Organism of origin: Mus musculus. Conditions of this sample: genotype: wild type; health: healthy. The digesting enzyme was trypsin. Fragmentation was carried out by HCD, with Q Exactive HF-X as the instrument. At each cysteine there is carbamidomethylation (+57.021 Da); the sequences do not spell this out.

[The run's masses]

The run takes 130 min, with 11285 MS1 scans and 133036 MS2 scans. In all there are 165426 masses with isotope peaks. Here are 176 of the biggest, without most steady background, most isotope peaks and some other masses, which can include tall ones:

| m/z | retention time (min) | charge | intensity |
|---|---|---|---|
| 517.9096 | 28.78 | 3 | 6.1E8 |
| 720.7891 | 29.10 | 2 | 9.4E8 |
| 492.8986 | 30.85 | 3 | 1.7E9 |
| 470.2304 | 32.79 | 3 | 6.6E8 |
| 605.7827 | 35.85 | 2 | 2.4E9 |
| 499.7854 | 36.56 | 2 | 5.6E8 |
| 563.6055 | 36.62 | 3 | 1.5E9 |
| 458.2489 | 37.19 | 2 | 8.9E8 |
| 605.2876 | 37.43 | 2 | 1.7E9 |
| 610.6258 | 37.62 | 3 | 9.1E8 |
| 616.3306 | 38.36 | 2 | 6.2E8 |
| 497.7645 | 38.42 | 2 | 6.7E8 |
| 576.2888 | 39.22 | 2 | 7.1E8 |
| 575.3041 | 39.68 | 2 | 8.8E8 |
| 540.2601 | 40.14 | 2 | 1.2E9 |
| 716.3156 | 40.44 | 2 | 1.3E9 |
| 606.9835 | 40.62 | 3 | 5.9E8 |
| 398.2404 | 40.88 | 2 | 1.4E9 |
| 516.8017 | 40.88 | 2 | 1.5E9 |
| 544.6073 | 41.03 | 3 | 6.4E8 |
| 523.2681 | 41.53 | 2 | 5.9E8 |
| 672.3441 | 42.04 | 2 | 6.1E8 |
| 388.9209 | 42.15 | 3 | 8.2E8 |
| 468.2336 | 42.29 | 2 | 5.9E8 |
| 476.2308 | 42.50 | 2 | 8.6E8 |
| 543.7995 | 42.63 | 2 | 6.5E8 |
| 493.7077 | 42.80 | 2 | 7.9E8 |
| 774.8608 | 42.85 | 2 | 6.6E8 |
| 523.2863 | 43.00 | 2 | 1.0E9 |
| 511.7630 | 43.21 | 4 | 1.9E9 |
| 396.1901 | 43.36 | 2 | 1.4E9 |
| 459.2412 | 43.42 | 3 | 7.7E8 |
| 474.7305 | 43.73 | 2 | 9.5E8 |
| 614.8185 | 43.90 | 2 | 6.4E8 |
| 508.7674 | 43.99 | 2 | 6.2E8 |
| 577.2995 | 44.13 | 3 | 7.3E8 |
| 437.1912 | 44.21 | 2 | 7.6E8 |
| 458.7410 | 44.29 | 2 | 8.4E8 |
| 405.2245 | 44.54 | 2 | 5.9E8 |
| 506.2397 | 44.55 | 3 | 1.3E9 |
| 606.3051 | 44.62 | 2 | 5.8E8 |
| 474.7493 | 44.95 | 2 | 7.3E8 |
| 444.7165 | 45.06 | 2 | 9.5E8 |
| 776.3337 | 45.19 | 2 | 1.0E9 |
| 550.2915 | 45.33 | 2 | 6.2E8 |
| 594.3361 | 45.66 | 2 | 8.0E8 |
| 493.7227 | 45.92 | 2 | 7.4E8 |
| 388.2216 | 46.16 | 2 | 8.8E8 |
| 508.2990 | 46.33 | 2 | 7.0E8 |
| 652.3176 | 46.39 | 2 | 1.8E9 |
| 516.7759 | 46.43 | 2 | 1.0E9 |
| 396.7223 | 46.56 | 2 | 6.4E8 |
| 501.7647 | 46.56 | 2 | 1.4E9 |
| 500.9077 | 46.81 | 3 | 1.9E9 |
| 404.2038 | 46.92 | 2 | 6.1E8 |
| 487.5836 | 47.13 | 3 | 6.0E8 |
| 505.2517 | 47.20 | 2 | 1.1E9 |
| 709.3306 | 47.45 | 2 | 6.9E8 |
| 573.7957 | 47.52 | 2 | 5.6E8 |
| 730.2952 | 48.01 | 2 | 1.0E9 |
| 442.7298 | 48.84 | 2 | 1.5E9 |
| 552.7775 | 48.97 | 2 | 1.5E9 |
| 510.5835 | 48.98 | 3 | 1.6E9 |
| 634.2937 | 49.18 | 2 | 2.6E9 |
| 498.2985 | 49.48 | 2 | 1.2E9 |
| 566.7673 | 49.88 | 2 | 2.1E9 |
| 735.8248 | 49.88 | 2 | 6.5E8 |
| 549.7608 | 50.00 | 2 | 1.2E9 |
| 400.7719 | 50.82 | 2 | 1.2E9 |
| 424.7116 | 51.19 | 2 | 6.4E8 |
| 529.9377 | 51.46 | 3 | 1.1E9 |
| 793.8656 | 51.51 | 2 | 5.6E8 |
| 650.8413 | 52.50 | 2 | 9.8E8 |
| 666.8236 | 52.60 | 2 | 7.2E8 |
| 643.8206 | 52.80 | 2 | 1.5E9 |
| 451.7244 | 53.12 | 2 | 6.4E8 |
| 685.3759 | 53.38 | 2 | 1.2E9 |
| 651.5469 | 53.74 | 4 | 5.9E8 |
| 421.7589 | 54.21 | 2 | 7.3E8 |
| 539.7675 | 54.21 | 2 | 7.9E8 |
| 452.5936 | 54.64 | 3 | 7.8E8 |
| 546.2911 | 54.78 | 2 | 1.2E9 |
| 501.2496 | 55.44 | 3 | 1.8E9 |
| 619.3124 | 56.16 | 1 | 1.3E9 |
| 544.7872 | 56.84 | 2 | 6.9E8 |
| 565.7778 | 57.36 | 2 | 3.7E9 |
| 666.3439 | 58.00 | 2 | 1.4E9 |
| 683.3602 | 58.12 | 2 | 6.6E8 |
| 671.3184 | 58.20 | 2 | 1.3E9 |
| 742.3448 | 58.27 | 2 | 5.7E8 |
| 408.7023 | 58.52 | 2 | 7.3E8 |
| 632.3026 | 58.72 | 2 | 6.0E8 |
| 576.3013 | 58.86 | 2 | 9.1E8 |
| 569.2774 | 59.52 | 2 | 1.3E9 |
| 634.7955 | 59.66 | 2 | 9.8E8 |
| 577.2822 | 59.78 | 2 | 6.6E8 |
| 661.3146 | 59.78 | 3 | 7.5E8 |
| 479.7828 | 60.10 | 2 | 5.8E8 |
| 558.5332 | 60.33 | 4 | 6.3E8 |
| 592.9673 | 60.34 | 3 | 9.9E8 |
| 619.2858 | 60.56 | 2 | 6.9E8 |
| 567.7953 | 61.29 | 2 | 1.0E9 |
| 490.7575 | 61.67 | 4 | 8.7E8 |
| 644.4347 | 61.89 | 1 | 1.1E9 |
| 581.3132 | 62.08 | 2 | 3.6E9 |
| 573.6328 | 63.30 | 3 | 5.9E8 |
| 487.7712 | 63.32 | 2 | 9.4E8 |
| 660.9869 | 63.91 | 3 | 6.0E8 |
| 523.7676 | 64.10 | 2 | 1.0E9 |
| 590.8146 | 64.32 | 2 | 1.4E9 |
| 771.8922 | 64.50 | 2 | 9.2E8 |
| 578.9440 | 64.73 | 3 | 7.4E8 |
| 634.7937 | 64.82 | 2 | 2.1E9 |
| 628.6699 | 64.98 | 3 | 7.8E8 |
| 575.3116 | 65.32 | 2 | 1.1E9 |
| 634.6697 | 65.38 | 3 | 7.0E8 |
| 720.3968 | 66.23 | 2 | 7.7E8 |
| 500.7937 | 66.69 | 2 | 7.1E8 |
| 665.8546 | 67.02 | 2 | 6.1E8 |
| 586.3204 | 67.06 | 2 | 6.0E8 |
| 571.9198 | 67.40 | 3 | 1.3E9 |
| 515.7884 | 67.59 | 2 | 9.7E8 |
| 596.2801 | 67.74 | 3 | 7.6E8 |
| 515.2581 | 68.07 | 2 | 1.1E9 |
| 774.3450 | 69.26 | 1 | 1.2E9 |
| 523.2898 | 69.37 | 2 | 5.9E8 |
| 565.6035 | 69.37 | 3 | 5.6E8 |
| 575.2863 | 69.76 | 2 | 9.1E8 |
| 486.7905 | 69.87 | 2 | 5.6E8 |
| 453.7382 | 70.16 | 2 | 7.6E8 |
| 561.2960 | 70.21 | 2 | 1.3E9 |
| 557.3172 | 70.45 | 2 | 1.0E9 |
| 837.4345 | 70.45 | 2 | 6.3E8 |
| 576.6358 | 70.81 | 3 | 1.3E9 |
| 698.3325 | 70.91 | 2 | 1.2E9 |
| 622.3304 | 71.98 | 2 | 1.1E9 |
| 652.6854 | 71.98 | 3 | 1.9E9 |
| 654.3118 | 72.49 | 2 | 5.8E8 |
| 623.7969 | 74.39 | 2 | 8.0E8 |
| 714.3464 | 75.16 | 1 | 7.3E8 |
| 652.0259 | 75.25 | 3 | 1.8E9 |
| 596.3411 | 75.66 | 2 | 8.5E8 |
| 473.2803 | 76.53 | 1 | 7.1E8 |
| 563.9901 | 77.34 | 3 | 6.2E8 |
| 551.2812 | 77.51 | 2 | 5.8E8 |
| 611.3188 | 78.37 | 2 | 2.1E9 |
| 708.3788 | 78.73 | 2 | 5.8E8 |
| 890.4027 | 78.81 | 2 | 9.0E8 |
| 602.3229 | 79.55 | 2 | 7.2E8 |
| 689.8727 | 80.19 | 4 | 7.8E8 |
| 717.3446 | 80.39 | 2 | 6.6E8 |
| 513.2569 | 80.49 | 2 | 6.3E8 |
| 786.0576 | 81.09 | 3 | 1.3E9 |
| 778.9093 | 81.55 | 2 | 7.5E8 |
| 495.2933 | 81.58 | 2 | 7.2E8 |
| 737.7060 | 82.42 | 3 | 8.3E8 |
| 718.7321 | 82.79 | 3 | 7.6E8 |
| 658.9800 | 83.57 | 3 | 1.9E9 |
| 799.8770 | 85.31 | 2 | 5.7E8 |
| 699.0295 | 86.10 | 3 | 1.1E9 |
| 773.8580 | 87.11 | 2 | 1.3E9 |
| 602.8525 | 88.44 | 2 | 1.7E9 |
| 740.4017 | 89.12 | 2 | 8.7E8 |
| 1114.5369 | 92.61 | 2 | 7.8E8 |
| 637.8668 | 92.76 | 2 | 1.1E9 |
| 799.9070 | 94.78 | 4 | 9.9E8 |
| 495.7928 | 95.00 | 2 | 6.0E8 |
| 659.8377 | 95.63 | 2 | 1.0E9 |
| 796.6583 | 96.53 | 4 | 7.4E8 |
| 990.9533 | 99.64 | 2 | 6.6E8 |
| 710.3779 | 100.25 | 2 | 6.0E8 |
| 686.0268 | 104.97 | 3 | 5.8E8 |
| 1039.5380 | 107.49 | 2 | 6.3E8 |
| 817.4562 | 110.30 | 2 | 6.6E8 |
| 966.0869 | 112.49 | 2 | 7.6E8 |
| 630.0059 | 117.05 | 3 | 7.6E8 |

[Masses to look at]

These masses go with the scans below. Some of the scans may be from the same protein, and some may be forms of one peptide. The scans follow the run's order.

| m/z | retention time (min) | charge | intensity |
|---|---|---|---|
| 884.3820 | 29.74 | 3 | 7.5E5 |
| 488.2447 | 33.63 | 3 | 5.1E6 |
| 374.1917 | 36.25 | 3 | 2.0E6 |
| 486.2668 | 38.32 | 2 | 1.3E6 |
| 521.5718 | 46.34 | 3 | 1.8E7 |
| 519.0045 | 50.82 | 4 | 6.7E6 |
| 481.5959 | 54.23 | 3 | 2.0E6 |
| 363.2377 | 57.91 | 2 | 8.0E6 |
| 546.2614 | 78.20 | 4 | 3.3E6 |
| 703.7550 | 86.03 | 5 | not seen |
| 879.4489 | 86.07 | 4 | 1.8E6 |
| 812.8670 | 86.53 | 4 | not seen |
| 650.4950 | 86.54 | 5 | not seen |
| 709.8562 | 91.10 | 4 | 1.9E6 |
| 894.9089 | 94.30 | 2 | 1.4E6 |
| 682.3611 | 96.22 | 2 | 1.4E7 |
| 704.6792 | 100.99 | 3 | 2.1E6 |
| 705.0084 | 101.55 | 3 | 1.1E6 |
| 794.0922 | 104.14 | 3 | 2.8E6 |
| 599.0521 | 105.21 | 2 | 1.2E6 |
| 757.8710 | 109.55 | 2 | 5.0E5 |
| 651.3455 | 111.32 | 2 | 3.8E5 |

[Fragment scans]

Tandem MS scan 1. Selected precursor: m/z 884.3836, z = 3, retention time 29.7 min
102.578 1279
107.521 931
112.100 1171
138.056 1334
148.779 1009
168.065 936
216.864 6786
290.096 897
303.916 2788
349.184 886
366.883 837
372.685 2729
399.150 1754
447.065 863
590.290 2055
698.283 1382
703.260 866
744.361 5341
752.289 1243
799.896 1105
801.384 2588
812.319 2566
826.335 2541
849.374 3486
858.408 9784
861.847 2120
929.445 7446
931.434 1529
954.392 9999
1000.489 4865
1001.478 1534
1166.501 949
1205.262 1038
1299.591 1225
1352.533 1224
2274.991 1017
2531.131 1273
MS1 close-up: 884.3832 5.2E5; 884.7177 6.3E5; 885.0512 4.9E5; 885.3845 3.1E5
Ranked matches:
1. ASHGEGSGEAAPDGEGNQAAGGPGPGSSSR [90%]
Protein: Flt3-interacting zinc finger protein 1 (Fiz1, Q9WTJ4)
Ions assigned:
954.392 → b11
858.408 → y10
929.445 → y11
744.361 → y8
1000.489 → y12
849.374 → y19^2+
372.685 → y8^2+
801.384 → y9
812.319 → b9
826.335 → b18^2+
861.847 → b19^2+
590.290 → y6
399.150 → internal PDGE
1299.591 → y15
1352.533 → b15
349.184 → y3

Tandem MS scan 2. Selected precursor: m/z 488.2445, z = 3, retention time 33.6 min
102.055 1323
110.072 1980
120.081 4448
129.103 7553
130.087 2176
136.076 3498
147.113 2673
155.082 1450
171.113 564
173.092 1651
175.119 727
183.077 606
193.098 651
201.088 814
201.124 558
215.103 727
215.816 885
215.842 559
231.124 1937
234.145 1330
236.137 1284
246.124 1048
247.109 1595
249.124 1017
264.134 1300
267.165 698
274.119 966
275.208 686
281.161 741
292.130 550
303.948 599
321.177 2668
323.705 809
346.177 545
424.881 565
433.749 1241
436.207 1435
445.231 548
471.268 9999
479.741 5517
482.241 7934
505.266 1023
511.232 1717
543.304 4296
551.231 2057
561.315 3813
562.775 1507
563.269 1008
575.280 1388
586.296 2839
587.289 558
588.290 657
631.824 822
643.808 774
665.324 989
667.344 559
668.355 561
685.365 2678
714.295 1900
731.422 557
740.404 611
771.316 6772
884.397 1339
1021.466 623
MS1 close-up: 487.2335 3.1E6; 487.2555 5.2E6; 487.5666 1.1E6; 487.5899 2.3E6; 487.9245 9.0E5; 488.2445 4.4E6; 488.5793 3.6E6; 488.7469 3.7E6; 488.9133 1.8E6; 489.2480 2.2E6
Ranked matches:
1. EAIKHIGYDDSSK [99%]
Protein: S-adenosylmethionine synthase isoform type-2 (Mat2a, Q3THS6)
Ions assigned:
482.241 → precursor-H2O^3+
129.103 → y1-H2O
771.316 → y7
561.315 → b5-H2O
136.076 → immonium Y
147.113 → y1
321.177 → y3
130.087 → y1-NH3
551.231 → y5
110.072 → immonium H
714.295 → y6
511.232 → y9^2+
173.092 → a2
562.775 → b10-H2O^2+
436.207 → y4
575.280 → y10^2+
884.397 → y8
234.145 → y2
102.055 → a1
505.266 → b9-H2O^2+
563.269 → b10-NH3^2+
631.824 → y11^2+
201.088 → b2
281.161 → b5-H2O^2+
1021.466 → y9
183.077 → b2-H2O
171.113 → internal IG
667.344 → y12^2+
731.422 → b7-H2O
445.231 → y12^3+

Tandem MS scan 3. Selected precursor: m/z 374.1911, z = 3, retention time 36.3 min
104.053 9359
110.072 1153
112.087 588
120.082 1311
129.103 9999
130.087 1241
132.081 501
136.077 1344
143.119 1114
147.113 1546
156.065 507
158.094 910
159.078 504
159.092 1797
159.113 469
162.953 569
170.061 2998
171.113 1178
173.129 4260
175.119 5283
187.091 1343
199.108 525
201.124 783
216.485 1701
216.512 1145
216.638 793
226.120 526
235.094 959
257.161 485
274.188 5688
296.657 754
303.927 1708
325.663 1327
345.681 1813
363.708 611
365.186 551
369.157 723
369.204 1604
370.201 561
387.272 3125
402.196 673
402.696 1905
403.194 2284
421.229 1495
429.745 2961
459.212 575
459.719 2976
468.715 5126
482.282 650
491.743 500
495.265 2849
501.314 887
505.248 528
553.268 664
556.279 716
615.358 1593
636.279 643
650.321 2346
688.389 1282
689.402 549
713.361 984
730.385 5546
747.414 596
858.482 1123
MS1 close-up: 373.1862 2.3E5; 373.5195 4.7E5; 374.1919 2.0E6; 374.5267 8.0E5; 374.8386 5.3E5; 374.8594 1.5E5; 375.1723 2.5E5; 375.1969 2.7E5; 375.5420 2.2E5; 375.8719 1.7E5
Ranked matches:
1. MMKDNNLVR [99%]
Protein: Plasma membrane calcium-transporting ATPase 4 (Atp2b4, Q6Q477) (or a close relative)
Ions assigned:
104.053 → immonium M
274.188 → y2
730.385 → y6
175.119 → y1
387.272 → y3
429.745 → y7^2+
495.265 → y8^2+
615.358 → y5
421.229 → y7-NH3^2+
187.091 → b3-H2O^2+
858.482 → y7
713.361 → y6-NH3
235.094 → a2
158.094 → y1-NH3
501.314 → y4
112.087 → immonium R-NH3
257.161 → y2-NH3

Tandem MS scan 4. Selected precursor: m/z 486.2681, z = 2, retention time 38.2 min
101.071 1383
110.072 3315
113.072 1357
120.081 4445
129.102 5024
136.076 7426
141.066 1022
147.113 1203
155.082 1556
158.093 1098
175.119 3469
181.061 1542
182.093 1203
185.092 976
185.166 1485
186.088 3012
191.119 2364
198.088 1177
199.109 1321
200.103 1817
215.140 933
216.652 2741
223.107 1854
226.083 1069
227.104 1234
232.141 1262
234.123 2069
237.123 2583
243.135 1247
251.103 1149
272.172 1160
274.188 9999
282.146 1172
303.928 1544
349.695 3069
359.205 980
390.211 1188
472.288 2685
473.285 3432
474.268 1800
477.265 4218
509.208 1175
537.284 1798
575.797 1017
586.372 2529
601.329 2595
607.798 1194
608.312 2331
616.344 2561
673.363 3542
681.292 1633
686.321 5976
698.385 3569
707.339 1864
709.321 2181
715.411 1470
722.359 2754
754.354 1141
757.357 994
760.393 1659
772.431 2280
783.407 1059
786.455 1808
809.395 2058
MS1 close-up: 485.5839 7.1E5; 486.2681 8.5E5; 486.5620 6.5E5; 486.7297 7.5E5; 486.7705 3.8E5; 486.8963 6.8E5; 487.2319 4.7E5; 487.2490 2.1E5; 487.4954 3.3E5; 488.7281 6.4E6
Ranked matches:
1. QAVAQLEGR [98%]
Protein: Selenocysteine lyase (Scly, Q9JLI6)
Ions assigned:
477.265 → precursor-H2O^2+
673.363 → y6
175.119 → y1
772.431 → y7
200.103 → b2
474.268 → y4
101.071 → a1
232.141 → y2
182.093 → b2-H2O
282.146 → b3-NH3
158.093 → y1-NH3
Probable second peptide in the scan: RVGNSGDAPELSPR/3 at m/z 485.58, with y2 272.172, y3 359.205, y4 472.288, y5 601.329, b7 686.321, y6 698.385, b8 757.357

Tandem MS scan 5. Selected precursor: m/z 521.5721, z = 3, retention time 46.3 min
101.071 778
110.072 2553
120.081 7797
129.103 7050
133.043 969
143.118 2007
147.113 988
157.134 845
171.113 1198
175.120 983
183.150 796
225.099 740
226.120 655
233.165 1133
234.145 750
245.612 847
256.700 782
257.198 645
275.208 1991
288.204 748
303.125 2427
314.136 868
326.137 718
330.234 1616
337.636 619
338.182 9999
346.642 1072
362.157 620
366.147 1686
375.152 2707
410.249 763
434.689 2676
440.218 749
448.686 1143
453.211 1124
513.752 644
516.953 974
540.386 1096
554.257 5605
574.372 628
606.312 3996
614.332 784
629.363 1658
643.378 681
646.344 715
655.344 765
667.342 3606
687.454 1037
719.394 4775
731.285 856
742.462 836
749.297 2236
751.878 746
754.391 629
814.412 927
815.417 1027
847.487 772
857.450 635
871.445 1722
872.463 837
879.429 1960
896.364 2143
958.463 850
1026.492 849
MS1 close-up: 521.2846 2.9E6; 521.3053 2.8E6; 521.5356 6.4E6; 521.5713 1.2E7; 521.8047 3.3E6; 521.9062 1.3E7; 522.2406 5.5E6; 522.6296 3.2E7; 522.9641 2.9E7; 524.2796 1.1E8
Ranked matches:
1. HSHQDSGFITDYR [99%]
Protein: Aromatic-L-amino-acid decarboxylase (Ddc, O88533)
Ions assigned:
338.182 → y2
120.081 → immonium F
554.257 → y4
667.342 → y5
375.152 → b7^2+
110.072 → immonium H
303.125 → b5^2+
749.297 → b7
896.364 → b8
366.147 → b7-H2O^2+
448.686 → b8^2+
453.211 → y3
346.642 → b6^2+
175.120 → y1
814.412 → y6
731.285 → b7-H2O
958.463 → y8
245.612 → b4^2+
101.071 → immonium Q
225.099 → b2
362.157 → b3
337.636 → b6-H2O^2+

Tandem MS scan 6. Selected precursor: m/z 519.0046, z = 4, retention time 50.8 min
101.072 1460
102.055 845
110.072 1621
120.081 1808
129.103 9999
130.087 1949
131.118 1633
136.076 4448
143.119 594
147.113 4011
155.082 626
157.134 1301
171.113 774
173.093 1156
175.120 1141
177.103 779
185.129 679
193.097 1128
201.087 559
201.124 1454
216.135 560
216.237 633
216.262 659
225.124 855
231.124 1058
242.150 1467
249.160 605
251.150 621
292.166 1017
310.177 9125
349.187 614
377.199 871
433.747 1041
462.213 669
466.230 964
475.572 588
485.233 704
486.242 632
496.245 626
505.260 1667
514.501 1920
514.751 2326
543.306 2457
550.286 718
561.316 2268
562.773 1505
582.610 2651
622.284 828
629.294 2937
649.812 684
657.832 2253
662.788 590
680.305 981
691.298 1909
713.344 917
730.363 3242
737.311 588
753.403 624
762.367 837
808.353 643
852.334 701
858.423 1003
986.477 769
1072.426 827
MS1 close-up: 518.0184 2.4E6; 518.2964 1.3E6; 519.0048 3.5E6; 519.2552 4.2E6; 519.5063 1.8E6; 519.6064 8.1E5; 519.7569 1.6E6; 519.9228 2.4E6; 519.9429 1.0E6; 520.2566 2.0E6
Ranked matches:
1. EAIKHIGYDDSSKGFDYK [90%]
Protein: S-adenosylmethionine synthase isoform type-2 (Mat2a, Q3THS6)
Ions assigned:
129.103 → y1-H2O
310.177 → y2
136.076 → immonium Y
147.113 → y1
629.294 → y5
514.751 → precursor-NH3^4+
561.316 → b5-H2O
130.087 → y1-NH3
514.501 → precursor-H2O^4+
691.298 → y12^2+
120.081 → immonium F
505.260 → b9-H2O^2+
110.072 → immonium H
562.773 → b10-H2O^2+
157.134 → internal AI-CO
173.093 → a2
292.166 → y2-H2O
466.230 → y8^2+
102.055 → a1
171.113 → internal IG
185.129 → internal AI
251.150 → internal HI
143.119 → internal IG-CO
662.788 → y11^2+
216.135 → internal SK
201.087 → b2
Probable second peptide in the scan: LQGSALQQPFHSSR/3 at m/z 519.27, with y1 175.120, b2 242.150, y4 486.242, y6 730.363, y7 858.423, y8 986.477

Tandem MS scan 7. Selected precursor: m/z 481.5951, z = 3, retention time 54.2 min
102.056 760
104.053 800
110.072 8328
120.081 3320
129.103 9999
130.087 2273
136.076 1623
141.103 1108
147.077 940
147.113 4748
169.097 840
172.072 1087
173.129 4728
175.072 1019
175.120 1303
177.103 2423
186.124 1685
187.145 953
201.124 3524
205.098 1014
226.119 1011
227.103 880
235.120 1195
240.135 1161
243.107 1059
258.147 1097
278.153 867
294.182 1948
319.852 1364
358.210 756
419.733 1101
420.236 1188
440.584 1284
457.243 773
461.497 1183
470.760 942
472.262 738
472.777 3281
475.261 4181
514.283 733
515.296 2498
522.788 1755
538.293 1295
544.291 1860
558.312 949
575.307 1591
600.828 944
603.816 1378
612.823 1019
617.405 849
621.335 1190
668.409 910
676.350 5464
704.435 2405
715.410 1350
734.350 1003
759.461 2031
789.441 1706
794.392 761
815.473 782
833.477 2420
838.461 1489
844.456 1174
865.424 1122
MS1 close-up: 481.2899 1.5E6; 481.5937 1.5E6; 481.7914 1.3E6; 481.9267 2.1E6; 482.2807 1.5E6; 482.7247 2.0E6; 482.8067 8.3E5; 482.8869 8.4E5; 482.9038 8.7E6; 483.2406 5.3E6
Ranked matches:
1. NGALGSVESLPDRK [90%]
Protein: Selenocysteine lyase (Scly, Q9JLI6)
Ions assigned:
129.103 → y1-H2O
147.113 → y1
515.296 → y4
130.087 → y1-NH3
544.291 → y10^2+
715.410 → y6
844.456 → y7
258.147 → y4^2+
172.072 → b2
243.107 → b3
600.828 → y11^2+
102.056 → immonium E
358.210 → y6^2+
472.262 → y8^2+

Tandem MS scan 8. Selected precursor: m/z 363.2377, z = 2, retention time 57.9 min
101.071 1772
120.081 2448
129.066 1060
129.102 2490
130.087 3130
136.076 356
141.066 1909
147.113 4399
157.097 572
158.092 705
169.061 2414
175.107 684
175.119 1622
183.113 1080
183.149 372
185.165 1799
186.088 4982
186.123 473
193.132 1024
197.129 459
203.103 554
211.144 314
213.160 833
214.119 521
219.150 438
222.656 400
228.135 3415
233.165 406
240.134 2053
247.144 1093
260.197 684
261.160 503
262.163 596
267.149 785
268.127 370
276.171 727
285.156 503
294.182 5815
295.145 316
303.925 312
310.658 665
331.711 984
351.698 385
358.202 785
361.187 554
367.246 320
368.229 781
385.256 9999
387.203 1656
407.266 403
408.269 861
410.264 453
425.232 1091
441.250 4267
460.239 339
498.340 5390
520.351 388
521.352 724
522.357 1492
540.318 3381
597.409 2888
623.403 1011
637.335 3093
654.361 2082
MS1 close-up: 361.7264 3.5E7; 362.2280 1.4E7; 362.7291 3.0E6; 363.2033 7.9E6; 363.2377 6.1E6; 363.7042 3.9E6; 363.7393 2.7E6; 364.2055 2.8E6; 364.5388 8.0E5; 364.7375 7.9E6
Ranked matches:
1. GAVLPIR [98%]
Protein: S-adenosylmethionine synthase isoform type-2 (Mat2a, Q3THS6)
Ions assigned:
385.256 → y3
498.340 → y4
228.135 → b3
597.409 → y5
101.071 → a2
175.119 → y1
129.066 → b2
368.229 → y3-NH3
158.092 → y1-NH3
367.246 → y3-H2O

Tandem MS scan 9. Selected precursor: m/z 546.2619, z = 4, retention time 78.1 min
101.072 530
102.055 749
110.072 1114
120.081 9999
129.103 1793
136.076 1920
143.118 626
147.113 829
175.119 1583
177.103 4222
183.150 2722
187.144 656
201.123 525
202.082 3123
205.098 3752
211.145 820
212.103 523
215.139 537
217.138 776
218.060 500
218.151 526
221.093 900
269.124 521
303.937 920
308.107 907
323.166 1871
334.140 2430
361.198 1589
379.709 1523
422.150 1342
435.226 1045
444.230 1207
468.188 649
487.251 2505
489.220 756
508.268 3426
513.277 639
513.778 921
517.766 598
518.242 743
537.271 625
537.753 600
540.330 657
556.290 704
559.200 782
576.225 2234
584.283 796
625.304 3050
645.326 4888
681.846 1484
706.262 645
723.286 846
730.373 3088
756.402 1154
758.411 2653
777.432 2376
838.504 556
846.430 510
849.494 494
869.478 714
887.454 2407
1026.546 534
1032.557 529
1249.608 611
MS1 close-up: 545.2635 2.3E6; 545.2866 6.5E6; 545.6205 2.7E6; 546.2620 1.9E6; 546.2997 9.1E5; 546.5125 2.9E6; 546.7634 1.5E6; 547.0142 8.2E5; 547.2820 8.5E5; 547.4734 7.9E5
Ranked matches:
1. FCNPGFPIGCYITDKGHAK [99%]
Protein: Transmembrane 9 superfamily member 2 (Tm9sf2, P58021)
Ions assigned:
120.081 → immonium F
177.103 → internal GF-CO
205.098 → internal GF
508.268 → y9-NH3^2+
730.373 → y13^2+
625.304 → y11^2+
183.150 → internal PI-CO
487.251 → y13^3+
576.225 → b5
136.076 → immonium Y
129.103 → y1-H2O
681.846 → y12^2+
422.150 → b3
756.402 → y7
110.072 → immonium H
308.107 → b2
147.113 → y1
211.145 → internal PI
559.200 → b5-NH3
869.478 → y8
540.330 → y5
187.144 → internal IT-CO
706.262 → b6-NH3
1249.608 → y11
215.139 → internal IT
1032.557 → y9
218.151 → y2
201.123 → y2-NH3
212.103 → internal NP
269.124 → internal NPG
218.060 → internal GC

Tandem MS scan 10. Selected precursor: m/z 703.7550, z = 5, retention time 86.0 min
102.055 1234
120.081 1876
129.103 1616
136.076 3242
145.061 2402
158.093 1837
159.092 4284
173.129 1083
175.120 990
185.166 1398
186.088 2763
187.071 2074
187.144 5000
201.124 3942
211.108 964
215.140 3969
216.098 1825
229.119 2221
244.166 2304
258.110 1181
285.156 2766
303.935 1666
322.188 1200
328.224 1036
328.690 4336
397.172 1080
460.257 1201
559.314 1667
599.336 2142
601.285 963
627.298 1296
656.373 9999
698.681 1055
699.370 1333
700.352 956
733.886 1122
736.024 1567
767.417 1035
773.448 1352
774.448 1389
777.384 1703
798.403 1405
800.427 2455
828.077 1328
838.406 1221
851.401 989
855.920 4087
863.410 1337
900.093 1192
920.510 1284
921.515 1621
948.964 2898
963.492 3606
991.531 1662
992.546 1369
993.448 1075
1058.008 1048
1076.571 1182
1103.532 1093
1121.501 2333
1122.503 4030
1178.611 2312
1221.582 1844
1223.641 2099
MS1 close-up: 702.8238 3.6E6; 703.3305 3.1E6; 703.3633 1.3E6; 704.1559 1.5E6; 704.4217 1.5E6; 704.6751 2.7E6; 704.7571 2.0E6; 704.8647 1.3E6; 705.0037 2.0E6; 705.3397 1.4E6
Ranked matches:
1. TLLASVGASCHSNHEDRPSPVLLSCGIPVDVAR [60%]
Protein: Selenocysteine lyase (Scly, Q9JLI6), if the peptide is right
Ions assigned:
656.373 → y6
187.144 → a2
328.690 → y6^2+
215.140 → b2
158.093 → y1-NH3
102.055 → immonium E
460.257 → y4
328.224 → b3
175.120 → y1
700.352 → precursor-NH3^5+
Probable second peptide in the scan: SGAWDESGVFIYTTSNHIK/3 at m/z 704.68, with b2 145.061, b3 216.098, y7 800.427, y8 963.492, y9 1076.571, y10 1223.641

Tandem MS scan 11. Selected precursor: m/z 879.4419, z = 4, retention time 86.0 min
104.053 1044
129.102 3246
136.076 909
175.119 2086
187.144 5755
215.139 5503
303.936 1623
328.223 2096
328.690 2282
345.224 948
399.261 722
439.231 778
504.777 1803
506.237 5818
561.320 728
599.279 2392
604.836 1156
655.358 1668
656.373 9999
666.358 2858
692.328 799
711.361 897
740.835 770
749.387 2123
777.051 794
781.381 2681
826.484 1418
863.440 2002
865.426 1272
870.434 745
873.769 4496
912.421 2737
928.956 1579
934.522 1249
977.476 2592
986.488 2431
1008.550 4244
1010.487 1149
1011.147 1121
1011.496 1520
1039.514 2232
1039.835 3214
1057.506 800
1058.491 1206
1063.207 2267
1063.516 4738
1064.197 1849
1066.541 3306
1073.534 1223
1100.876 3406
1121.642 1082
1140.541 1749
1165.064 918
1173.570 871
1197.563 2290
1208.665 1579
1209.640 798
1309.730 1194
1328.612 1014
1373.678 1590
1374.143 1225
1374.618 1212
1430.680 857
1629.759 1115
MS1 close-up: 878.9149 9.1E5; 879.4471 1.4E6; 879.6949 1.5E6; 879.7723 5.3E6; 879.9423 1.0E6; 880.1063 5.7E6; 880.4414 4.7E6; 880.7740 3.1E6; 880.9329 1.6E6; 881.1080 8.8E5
Ranked matches:
1. TLLASVGASCHSNHEDRPSPVLLSCGIPVDVAR [90%]
Protein: Selenocysteine lyase (Scly, Q9JLI6)
Ions assigned:
656.373 → y6
187.144 → a2
215.139 → b2
1100.876 → y31^3+
977.476 → y27^3+
328.690 → y6^2+
1039.514 → y29^3+
328.223 → b3
175.119 → y1
1373.678 → b26^2+
826.484 → y8
1073.534 → y10
1010.487 → b19^2+
345.224 → y3
1165.064 → b22^2+
1057.506 → b30^3+
777.051 → b22^3+
399.261 → b4

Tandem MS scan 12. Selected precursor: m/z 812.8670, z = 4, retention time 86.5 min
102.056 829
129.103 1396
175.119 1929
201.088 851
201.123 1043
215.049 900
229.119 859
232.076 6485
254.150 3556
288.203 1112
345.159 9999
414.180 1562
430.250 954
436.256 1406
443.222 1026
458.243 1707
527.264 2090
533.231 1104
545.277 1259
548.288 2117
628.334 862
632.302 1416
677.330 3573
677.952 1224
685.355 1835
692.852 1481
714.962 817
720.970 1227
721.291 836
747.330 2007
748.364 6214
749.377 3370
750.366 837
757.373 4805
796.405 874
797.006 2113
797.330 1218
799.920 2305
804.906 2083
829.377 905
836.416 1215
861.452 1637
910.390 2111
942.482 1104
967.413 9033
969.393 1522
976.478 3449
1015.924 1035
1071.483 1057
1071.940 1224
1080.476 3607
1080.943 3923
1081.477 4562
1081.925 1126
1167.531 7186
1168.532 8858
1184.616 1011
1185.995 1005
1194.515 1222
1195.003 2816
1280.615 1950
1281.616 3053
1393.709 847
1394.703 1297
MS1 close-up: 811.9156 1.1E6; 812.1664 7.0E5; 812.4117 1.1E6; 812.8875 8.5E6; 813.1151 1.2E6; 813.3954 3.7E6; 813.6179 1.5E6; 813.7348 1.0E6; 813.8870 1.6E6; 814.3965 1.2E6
Ranked matches:
1. EAGHGSDKEDISRDTEGMDEIDLAEMELR [90%]
Protein: Plasma membrane calcium-transporting ATPase 4 (Atp2b4, Q6Q477)
Ions assigned:
748.364 → y6
677.330 → y5
976.478 → y8
548.288 → y4
175.119 → y1
861.452 → y7
1071.940 → b20-NH3^2+
288.203 → y2
1015.924 → b19^2+
1185.995 → b22-NH3^2+
201.088 → b2
102.056 → a1
Probable second peptide in the scan: ACLISLGYDVENDR/2 at m/z 812.89, with b2 232.076, b3 345.159, b4 458.243, y4 533.231, b5 545.277, y5 632.302, y6 747.330, y7 910.390, y8 967.413, y10 1167.531, y11 1280.615

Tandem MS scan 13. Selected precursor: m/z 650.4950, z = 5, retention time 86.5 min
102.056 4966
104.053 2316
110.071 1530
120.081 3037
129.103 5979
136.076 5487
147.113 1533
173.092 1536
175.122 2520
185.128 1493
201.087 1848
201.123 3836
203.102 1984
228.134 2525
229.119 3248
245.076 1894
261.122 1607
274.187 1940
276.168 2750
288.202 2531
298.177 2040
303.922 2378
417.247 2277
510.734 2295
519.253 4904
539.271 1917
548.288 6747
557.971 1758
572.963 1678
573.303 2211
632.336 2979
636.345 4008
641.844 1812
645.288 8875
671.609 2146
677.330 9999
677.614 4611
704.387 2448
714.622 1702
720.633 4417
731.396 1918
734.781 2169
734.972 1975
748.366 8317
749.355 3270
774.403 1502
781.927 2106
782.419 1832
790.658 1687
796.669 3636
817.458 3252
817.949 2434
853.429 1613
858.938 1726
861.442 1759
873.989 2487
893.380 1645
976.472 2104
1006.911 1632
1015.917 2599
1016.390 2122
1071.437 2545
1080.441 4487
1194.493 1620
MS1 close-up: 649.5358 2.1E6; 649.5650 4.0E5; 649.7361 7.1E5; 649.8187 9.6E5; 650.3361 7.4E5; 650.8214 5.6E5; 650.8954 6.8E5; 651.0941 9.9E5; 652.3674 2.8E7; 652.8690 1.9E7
Same neutral mass as scan 12, at another charge and at about the same time. The peaks in common include that scan's b19^2+, y1, y2, y4, y5, y6, y7 and y8.
Ranked matches:
1. EAGHGSDKEDISRDTEGMDEIDLAEMELR [90%]
Protein: Plasma membrane calcium-transporting ATPase 4 (Atp2b4, Q6Q477)
Ions assigned:
677.330 → y5
748.366 → y6
548.288 → y4
102.056 → a1
677.614 → b19^3+
1080.441 → b20^2+
720.633 → b20^3+
201.123 → internal IS
796.669 → b22^3+
229.119 → internal DI
1015.917 → b19^2+
1071.437 → b20-H2O^2+
288.202 → y2
175.122 → y1
104.053 → immonium M
417.247 → y3
976.472 → y8
245.076 → internal ED
201.087 → b2
861.442 → y7
893.380 → b9-H2O
1006.911 → b19-H2O^2+
1194.493 → b22^2+
173.092 → a2
110.071 → immonium H
185.128 → internal LA

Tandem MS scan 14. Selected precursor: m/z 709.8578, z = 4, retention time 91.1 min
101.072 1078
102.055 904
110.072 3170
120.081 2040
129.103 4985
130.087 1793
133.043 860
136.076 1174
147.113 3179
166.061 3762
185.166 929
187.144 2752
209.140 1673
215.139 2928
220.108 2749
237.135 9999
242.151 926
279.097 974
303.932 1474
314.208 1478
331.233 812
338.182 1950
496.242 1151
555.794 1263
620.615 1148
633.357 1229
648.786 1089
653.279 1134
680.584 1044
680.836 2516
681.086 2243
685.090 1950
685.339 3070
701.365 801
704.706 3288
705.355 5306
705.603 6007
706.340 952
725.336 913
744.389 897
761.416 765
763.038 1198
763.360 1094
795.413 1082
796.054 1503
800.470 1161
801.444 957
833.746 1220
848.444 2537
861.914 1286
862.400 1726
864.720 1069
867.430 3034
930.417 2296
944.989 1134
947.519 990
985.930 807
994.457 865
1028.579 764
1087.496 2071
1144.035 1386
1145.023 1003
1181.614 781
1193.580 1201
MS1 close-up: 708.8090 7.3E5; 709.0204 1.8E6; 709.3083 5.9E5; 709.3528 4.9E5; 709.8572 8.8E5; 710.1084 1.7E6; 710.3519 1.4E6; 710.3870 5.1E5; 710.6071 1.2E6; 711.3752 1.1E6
Ranked matches:
1. VHTIVISVQHDEEVCLDEMRDALK [90%]
Protein: S-adenosylmethionine synthase isoform type-2 (Mat2a, Q3THS6)
Ions assigned:
237.135 → b2
705.603 → precursor-NH3^4+
705.355 → precursor-H2O^4+
129.103 → y1-H2O
147.113 → y1
110.072 → immonium H
685.339 → y23^4+ isotope
867.430 → y22^3+
215.139 → internal TI
187.144 → internal TI-CO
930.417 → y15^2+
1087.496 → y18^2+
338.182 → b3
685.090 → y23^4+
130.087 → y1-NH3
209.140 → a2
796.054 → y20^3+
314.208 → y3-NH3
1144.035 → y19^2+
833.746 → y21^3+
1193.580 → y20^2+
763.038 → y19^3+
620.615 → y15^3+
101.072 → immonium Q
725.336 → y18^3+
102.055 → immonium E
744.389 → b13^2+
994.457 → y16^2+
133.043 → immonium C(cam)
331.233 → y3
985.930 → y16-NH3^2+

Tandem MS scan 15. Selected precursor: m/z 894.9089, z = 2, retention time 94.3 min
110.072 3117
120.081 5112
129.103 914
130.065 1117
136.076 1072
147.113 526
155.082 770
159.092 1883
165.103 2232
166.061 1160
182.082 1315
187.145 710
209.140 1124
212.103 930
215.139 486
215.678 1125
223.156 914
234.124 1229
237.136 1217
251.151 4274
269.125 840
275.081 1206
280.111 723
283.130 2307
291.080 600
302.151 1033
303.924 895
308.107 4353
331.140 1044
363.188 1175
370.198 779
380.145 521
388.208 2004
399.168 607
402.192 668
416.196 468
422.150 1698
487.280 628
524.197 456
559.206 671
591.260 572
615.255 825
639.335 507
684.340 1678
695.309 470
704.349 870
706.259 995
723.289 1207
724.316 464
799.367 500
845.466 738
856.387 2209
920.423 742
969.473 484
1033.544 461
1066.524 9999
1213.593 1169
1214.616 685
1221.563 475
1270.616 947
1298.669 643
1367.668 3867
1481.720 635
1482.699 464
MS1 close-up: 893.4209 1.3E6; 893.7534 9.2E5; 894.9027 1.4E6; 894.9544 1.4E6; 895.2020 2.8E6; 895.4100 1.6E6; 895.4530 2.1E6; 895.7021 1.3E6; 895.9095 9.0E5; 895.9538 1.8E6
Relative to scan 9, the neutral mass is about 393.22 Da lighter. Shared peaks include that scan's b2, b3 and y1. Shifted by that mass: scan 9's y7 to 363.188 (y3 here), y9 to 639.335 (y5 here), y11 to 856.387 (y7 here).
Ranked matches:
1. FCNPGFPIGCYITDK [99%]
Protein: Transmembrane 9 superfamily member 2 (Tm9sf2, P58021)
Ions assigned:
1066.524 → y9
120.081 → immonium F
308.107 → b2
1367.668 → y12
856.387 → y7
422.150 → b3
684.340 → y12^2+
723.289 → b6
275.081 → internal CN
363.188 → y3
1213.593 → y10
136.076 → immonium Y
302.151 → internal PGF
1270.616 → y11
212.103 → internal NP
129.103 → y1-H2O
704.349 → internal PIGCYI
269.125 → internal NPG
155.082 → internal PG
280.111 → a2
187.145 → internal IT-CO
1481.720 → y13
591.260 → internal PIGCY
147.113 → y1
639.335 → y5
799.367 → y6
215.139 → internal IT
969.473 → y8
416.196 → internal NPGF

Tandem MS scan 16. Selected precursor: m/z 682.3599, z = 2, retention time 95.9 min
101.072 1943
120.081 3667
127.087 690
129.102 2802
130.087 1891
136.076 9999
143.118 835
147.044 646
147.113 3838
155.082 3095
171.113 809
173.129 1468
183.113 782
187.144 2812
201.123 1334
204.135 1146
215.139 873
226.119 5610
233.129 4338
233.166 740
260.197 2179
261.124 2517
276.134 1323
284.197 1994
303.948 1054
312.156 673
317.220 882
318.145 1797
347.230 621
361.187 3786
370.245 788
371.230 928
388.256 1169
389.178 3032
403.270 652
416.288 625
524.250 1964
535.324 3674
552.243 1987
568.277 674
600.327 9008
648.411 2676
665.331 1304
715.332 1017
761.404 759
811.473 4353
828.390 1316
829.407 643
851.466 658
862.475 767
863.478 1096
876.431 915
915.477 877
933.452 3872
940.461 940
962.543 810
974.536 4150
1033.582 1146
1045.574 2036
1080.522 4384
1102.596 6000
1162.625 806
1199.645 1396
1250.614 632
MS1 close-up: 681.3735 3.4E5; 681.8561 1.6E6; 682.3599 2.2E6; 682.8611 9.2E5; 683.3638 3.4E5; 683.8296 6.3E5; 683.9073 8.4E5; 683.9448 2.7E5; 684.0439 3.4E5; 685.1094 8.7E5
Ranked matches:
1. LGIFGDTEDVLGK [99%]
Protein: Sarcoplasmic/endoplasmic reticulum calcium ATPase 3 (Atp2a3, Q64518)
Ions assigned:
1080.522 → y10
933.452 → y9
147.113 → y1
120.081 → immonium F
129.102 → y1-H2O
284.197 → b3
130.087 → y1-NH3
204.135 → y2
876.431 → y8
317.220 → y3
143.118 → a2
171.113 → b2
761.404 → y7
416.288 → y4
Probable second peptide in the scan: YPGAYYIFQIK/2 at m/z 681.86, with y2 260.197, b2 261.124, b3 318.145, y3 388.256, y4 535.324, b5 552.243, y5 648.411, y6 811.473, b7 828.390, y7 974.536, y8 1045.574, y9 1102.596, y10 1199.645

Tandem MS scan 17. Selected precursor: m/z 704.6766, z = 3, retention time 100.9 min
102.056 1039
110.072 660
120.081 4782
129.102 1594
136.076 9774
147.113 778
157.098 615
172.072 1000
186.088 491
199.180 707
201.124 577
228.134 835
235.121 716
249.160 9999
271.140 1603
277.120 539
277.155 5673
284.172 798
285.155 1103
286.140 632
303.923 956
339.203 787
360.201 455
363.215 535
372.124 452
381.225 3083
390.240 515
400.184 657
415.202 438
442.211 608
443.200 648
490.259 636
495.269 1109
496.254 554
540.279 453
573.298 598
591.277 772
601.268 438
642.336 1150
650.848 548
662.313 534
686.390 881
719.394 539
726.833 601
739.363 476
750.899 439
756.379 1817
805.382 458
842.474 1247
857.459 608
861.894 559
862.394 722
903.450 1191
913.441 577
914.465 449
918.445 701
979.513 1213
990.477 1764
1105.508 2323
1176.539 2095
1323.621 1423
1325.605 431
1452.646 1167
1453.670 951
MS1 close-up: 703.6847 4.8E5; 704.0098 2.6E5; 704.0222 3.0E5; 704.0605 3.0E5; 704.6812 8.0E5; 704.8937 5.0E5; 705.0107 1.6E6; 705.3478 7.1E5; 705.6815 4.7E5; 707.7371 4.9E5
Ranked matches:
1. YLLNGVEFADSFNFNPHK [99%]
Protein: Aromatic-L-amino-acid decarboxylase (Ddc, O88533)
Ions assigned:
249.160 → a2
136.076 → immonium Y
277.155 → b2
120.081 → immonium F
381.225 → y3
1105.508 → y9
1176.539 → y10
756.379 → y6
990.477 → y8
271.140 → internal NGV
129.102 → y1-H2O
1323.621 → y11
903.450 → y7
1452.646 → y12
642.336 → y5
495.269 → y4
285.155 → internal LNG
102.056 → immonium E
172.072 → internal NG
1453.670 → b13-NH3
228.134 → internal LN
284.172 → y2
147.113 → y1
862.394 → y15^2+ isotope
235.121 → internal PH
918.445 → y16^2+
110.072 → immonium H
400.184 → internal NGVE
286.140 → internal GVE
157.098 → internal GV
726.833 → y12^2+
861.894 → y15^2+
277.120 → internal EF
363.215 → y3-H2O
662.313 → y11^2+
390.240 → b3
739.363 → y6-NH3

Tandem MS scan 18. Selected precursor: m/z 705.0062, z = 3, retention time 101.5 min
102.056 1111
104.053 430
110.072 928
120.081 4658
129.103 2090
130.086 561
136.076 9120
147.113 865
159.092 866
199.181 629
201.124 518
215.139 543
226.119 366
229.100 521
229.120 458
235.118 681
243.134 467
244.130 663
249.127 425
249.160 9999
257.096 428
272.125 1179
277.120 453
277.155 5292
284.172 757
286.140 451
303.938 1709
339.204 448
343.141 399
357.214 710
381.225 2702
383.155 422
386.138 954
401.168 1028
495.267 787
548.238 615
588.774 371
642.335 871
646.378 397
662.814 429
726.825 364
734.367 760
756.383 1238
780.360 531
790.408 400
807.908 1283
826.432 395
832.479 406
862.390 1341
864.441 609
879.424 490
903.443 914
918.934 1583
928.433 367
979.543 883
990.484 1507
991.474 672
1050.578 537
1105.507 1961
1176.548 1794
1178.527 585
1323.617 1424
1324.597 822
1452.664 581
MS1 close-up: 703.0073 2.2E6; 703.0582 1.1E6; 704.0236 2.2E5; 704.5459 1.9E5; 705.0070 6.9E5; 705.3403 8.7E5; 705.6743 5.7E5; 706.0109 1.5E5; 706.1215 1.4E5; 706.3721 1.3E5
Compared with scan 17, this peptide measures about 0.99 Da heavier. The peaks in common include scan 17's y6, y7, y8, y9, y10, y11, y12 and y12^2+. Moved by the same mass, divided by the ion's charge: scan 17's y15^2+ to 862.390, y16^2+ to 918.934.
Ranked matches:
1. YLLN[Deamidated]GVEFADSFNFNPHK [95%]
Protein: Aromatic-L-amino-acid decarboxylase (Ddc, O88533)
Ions assigned:
249.160 → a2
136.076 → immonium Y
277.155 → b2
120.081 → immonium F
381.225 → y3
129.103 → y1-H2O
1105.507 → y9
1176.548 → y10
918.934 → y16^2+
990.484 → y8
1323.617 → y11
862.390 → y15^2+
756.383 → y6
272.125 → internal N[Deamidated]GV
102.056 → immonium E
401.168 → internal N[Deamidated]GVE
110.072 → immonium H
903.443 → y7
642.335 → y5
147.113 → y1
495.267 → y4
284.172 → y2
235.118 → internal PH
991.474 → b9-NH3
1452.664 → y12
130.086 → y1-NH3
201.124 → internal LN[Deamidated]-CO
229.120 → internal LN[Deamidated]
277.120 → internal EF
286.140 → internal LN[Deamidated]G
790.408 → b7
588.774 → y10^2+
726.825 → y12^2+

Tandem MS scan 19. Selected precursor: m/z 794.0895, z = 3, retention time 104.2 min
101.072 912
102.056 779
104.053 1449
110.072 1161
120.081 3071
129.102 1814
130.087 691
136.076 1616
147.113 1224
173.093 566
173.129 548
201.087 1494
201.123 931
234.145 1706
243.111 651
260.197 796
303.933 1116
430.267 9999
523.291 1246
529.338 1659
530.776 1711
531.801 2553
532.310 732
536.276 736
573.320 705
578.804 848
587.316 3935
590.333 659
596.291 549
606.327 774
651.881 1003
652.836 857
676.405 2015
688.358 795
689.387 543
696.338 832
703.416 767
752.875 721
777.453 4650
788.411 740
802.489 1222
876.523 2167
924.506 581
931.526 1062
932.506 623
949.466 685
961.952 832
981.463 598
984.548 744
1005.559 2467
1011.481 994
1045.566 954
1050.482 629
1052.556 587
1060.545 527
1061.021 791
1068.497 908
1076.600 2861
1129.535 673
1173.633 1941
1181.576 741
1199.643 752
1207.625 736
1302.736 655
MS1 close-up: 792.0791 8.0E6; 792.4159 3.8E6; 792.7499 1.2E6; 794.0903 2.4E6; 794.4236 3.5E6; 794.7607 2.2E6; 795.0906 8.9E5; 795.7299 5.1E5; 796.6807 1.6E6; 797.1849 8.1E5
Ranked matches:
1. LPLEHLVENQMAEVTFVPVSK [99%]
Protein: Selenocysteine lyase (Scly, Q9JLI6)
Ions assigned:
430.267 → y4
777.453 → y7
587.316 → b10^2+
120.081 → immonium F
1076.600 → y10
1005.559 → y9
876.523 → y8
676.405 → y6
1173.633 → b10
129.102 → y1-H2O
234.145 → y2
529.338 → y5
201.087 → internal AE
104.053 → immonium M
523.291 → b9^2+
147.113 → y1
802.489 → b7
110.072 → immonium H
931.526 → b8
1045.566 → b9
201.123 → internal VT
101.072 → immonium Q
652.836 → b11^2+
578.804 → b10-NH3^2+
688.358 → b12^2+
102.056 → immonium E
703.416 → b6
788.411 → precursor-NH3^3+
1207.625 → y11
752.875 → b13^2+
130.087 → y1-NH3
590.333 → b5
243.111 → internal NQ
173.093 → internal AE-CO
173.129 → internal VT-CO

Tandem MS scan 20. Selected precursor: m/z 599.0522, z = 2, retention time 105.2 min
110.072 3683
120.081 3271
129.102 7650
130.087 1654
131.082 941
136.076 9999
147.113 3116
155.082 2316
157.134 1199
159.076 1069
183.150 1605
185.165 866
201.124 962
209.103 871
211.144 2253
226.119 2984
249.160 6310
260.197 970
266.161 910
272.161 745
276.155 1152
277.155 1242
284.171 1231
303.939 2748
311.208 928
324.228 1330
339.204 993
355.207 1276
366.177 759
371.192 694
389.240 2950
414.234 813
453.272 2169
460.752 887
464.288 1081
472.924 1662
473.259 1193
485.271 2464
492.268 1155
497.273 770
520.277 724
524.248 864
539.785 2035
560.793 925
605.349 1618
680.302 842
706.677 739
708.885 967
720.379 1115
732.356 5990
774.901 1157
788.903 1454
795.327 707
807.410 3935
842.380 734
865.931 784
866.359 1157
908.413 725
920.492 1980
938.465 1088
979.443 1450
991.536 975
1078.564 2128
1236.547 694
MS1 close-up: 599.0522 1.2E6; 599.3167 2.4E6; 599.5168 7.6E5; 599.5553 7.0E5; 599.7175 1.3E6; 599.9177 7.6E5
Ranked matches: no confident match

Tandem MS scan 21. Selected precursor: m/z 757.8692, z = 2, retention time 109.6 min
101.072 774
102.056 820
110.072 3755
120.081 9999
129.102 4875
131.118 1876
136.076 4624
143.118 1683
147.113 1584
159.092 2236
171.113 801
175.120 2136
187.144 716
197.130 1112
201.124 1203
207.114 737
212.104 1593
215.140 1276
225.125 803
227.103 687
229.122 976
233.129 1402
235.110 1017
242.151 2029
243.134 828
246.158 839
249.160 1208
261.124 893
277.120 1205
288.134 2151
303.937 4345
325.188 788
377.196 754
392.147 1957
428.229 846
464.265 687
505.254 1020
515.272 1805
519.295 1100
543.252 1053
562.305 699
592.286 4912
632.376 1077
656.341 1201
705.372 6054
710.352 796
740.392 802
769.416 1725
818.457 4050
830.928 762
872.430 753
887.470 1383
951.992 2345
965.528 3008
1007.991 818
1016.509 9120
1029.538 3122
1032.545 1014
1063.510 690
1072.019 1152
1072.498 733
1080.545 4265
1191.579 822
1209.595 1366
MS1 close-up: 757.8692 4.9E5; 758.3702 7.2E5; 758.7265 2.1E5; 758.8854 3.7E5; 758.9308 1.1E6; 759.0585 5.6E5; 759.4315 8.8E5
Ranked matches:
1. ASFEDFIISQMAR [99%]
Protein: Mitochondrial ribonuclease P catalytic subunit (Prorp, Q8JZY4)
Ions assigned:
120.081 → immonium F
705.372 → y6
592.286 → y5
1080.545 → y9
818.457 → y7
965.528 → y8
288.134 → b3-H2O
175.120 → y1
392.147 → internal FED
1209.595 → y10
505.254 → y4
246.158 → y2
1191.579 → y10-H2O
102.056 → immonium E
101.072 → immonium Q
377.196 → y3
1063.510 → y9-NH3

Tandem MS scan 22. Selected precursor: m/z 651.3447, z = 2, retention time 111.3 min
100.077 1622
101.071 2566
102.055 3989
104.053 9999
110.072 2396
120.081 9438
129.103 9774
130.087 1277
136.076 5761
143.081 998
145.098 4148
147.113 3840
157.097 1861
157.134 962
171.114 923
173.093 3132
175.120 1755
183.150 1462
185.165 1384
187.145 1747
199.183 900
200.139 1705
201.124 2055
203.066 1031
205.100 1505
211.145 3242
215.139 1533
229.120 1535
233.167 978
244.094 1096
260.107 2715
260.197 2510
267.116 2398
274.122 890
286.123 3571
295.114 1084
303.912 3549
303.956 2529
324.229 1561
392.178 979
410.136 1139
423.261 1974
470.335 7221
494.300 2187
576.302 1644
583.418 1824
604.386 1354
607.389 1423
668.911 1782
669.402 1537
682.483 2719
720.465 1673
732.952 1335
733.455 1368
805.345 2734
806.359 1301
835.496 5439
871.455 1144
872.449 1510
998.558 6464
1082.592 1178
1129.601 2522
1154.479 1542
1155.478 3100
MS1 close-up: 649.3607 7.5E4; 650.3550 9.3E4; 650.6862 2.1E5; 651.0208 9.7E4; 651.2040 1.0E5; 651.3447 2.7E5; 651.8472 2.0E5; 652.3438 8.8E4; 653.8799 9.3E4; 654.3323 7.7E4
Ranked matches:
1. ATMYDLLAYIK [99%]
Protein: Interferon-induced protein with tetratricopeptide repeats 3 (Ifit3, Q64345)
Ions assigned:
104.053 → immonium M
129.103 → y1-H2O
998.558 → y8
136.076 → immonium Y
835.496 → y7
145.098 → a2
147.113 → y1
286.123 → b3-H2O
173.093 → b2
1129.601 → y9
260.197 → y2
494.300 → y4
423.261 → y3
720.465 → y6
607.389 → y5
130.087 → y1-NH3
410.136 → internal MYD

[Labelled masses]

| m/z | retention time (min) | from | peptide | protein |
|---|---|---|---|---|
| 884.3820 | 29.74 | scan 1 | ASHGEGSGEAAPDGEGNQAAGGPGPGSSSR | Fiz1 |
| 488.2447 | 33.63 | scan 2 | EAIKHIGYDDSSK | Mat2a |
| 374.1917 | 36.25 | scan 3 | MMKDNNLVR | Atp2b4 (or a close relative) |
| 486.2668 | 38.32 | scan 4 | QAVAQLEGR | Scly |
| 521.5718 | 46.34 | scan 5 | HSHQDSGFITDYR | Ddc |
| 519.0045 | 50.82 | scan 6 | EAIKHIGYDDSSKGFDYK | Mat2a |
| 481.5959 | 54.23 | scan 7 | NGALGSVESLPDRK | Scly |
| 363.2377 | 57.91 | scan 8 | GAVLPIR | Mat2a |
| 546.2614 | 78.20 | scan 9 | FCNPGFPIGCYITDKGHAK | Tm9sf2 |
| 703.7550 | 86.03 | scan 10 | TLLASVGASCHSNHEDRPSPVLLSCGIPVDVAR (uncertain) | Scly, if the peptide is right |
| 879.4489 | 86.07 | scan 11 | TLLASVGASCHSNHEDRPSPVLLSCGIPVDVAR | Scly |
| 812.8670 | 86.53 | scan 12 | EAGHGSDKEDISRDTEGMDEIDLAEMELR | Atp2b4 |
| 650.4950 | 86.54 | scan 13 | EAGHGSDKEDISRDTEGMDEIDLAEMELR | Atp2b4 |
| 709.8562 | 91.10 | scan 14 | VHTIVISVQHDEEVCLDEMRDALK | Mat2a |
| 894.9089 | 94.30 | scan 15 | FCNPGFPIGCYITDK | Tm9sf2 |
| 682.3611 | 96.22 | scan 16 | LGIFGDTEDVLGK | Atp2a3 |
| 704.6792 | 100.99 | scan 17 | YLLNGVEFADSFNFNPHK | Ddc |
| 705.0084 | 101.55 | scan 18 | YLLN[Deamidated]GVEFADSFNFNPHK | Ddc |
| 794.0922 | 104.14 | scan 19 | LPLEHLVENQMAEVTFVPVSK | Scly |
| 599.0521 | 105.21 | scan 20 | unlabelled | - |
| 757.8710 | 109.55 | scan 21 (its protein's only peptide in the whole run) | ASFEDFIISQMAR | Prorp (rests on one peptide) |
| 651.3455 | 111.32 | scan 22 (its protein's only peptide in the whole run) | ATMYDLLAYIK | Ifit3 (rests on one peptide) |

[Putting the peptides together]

- Scans 2, 6, 8 and 14: 4 peptides of S-adenosylmethionine synthase isoform type-2 (Mat2a, Q3THS6). These scans cover residues 85-102 and 193-223 of its 395 residues.
- Scans 3, 12 and 13: 2 peptides of Plasma membrane calcium-transporting ATPase 4 (Atp2b4, Q6Q477). These scans cover residues 441-449 and 1060-1088 of its 1205 residues. 1 of the peptides could also come from a close relative.
- Scans 4, 7, 11 and 19: 4 peptides of Selenocysteine lyase (Scly, Q9JLI6). These scans cover residues 6-19, 138-158, 366-398 and 423-431 of its 432 residues. Scan 10 may belong here too.
- Scans 5, 17 and 18: 2 peptides of Aromatic-L-amino-acid decarboxylase (Ddc, O88533). These scans cover residues 286-303 and 335-347 of its 480 residues.
- Scans 9 and 15: 2 peptides of Transmembrane 9 superfamily member 2 (Tm9sf2, P58021). These scans cover residues 172-190 of its 662 residues.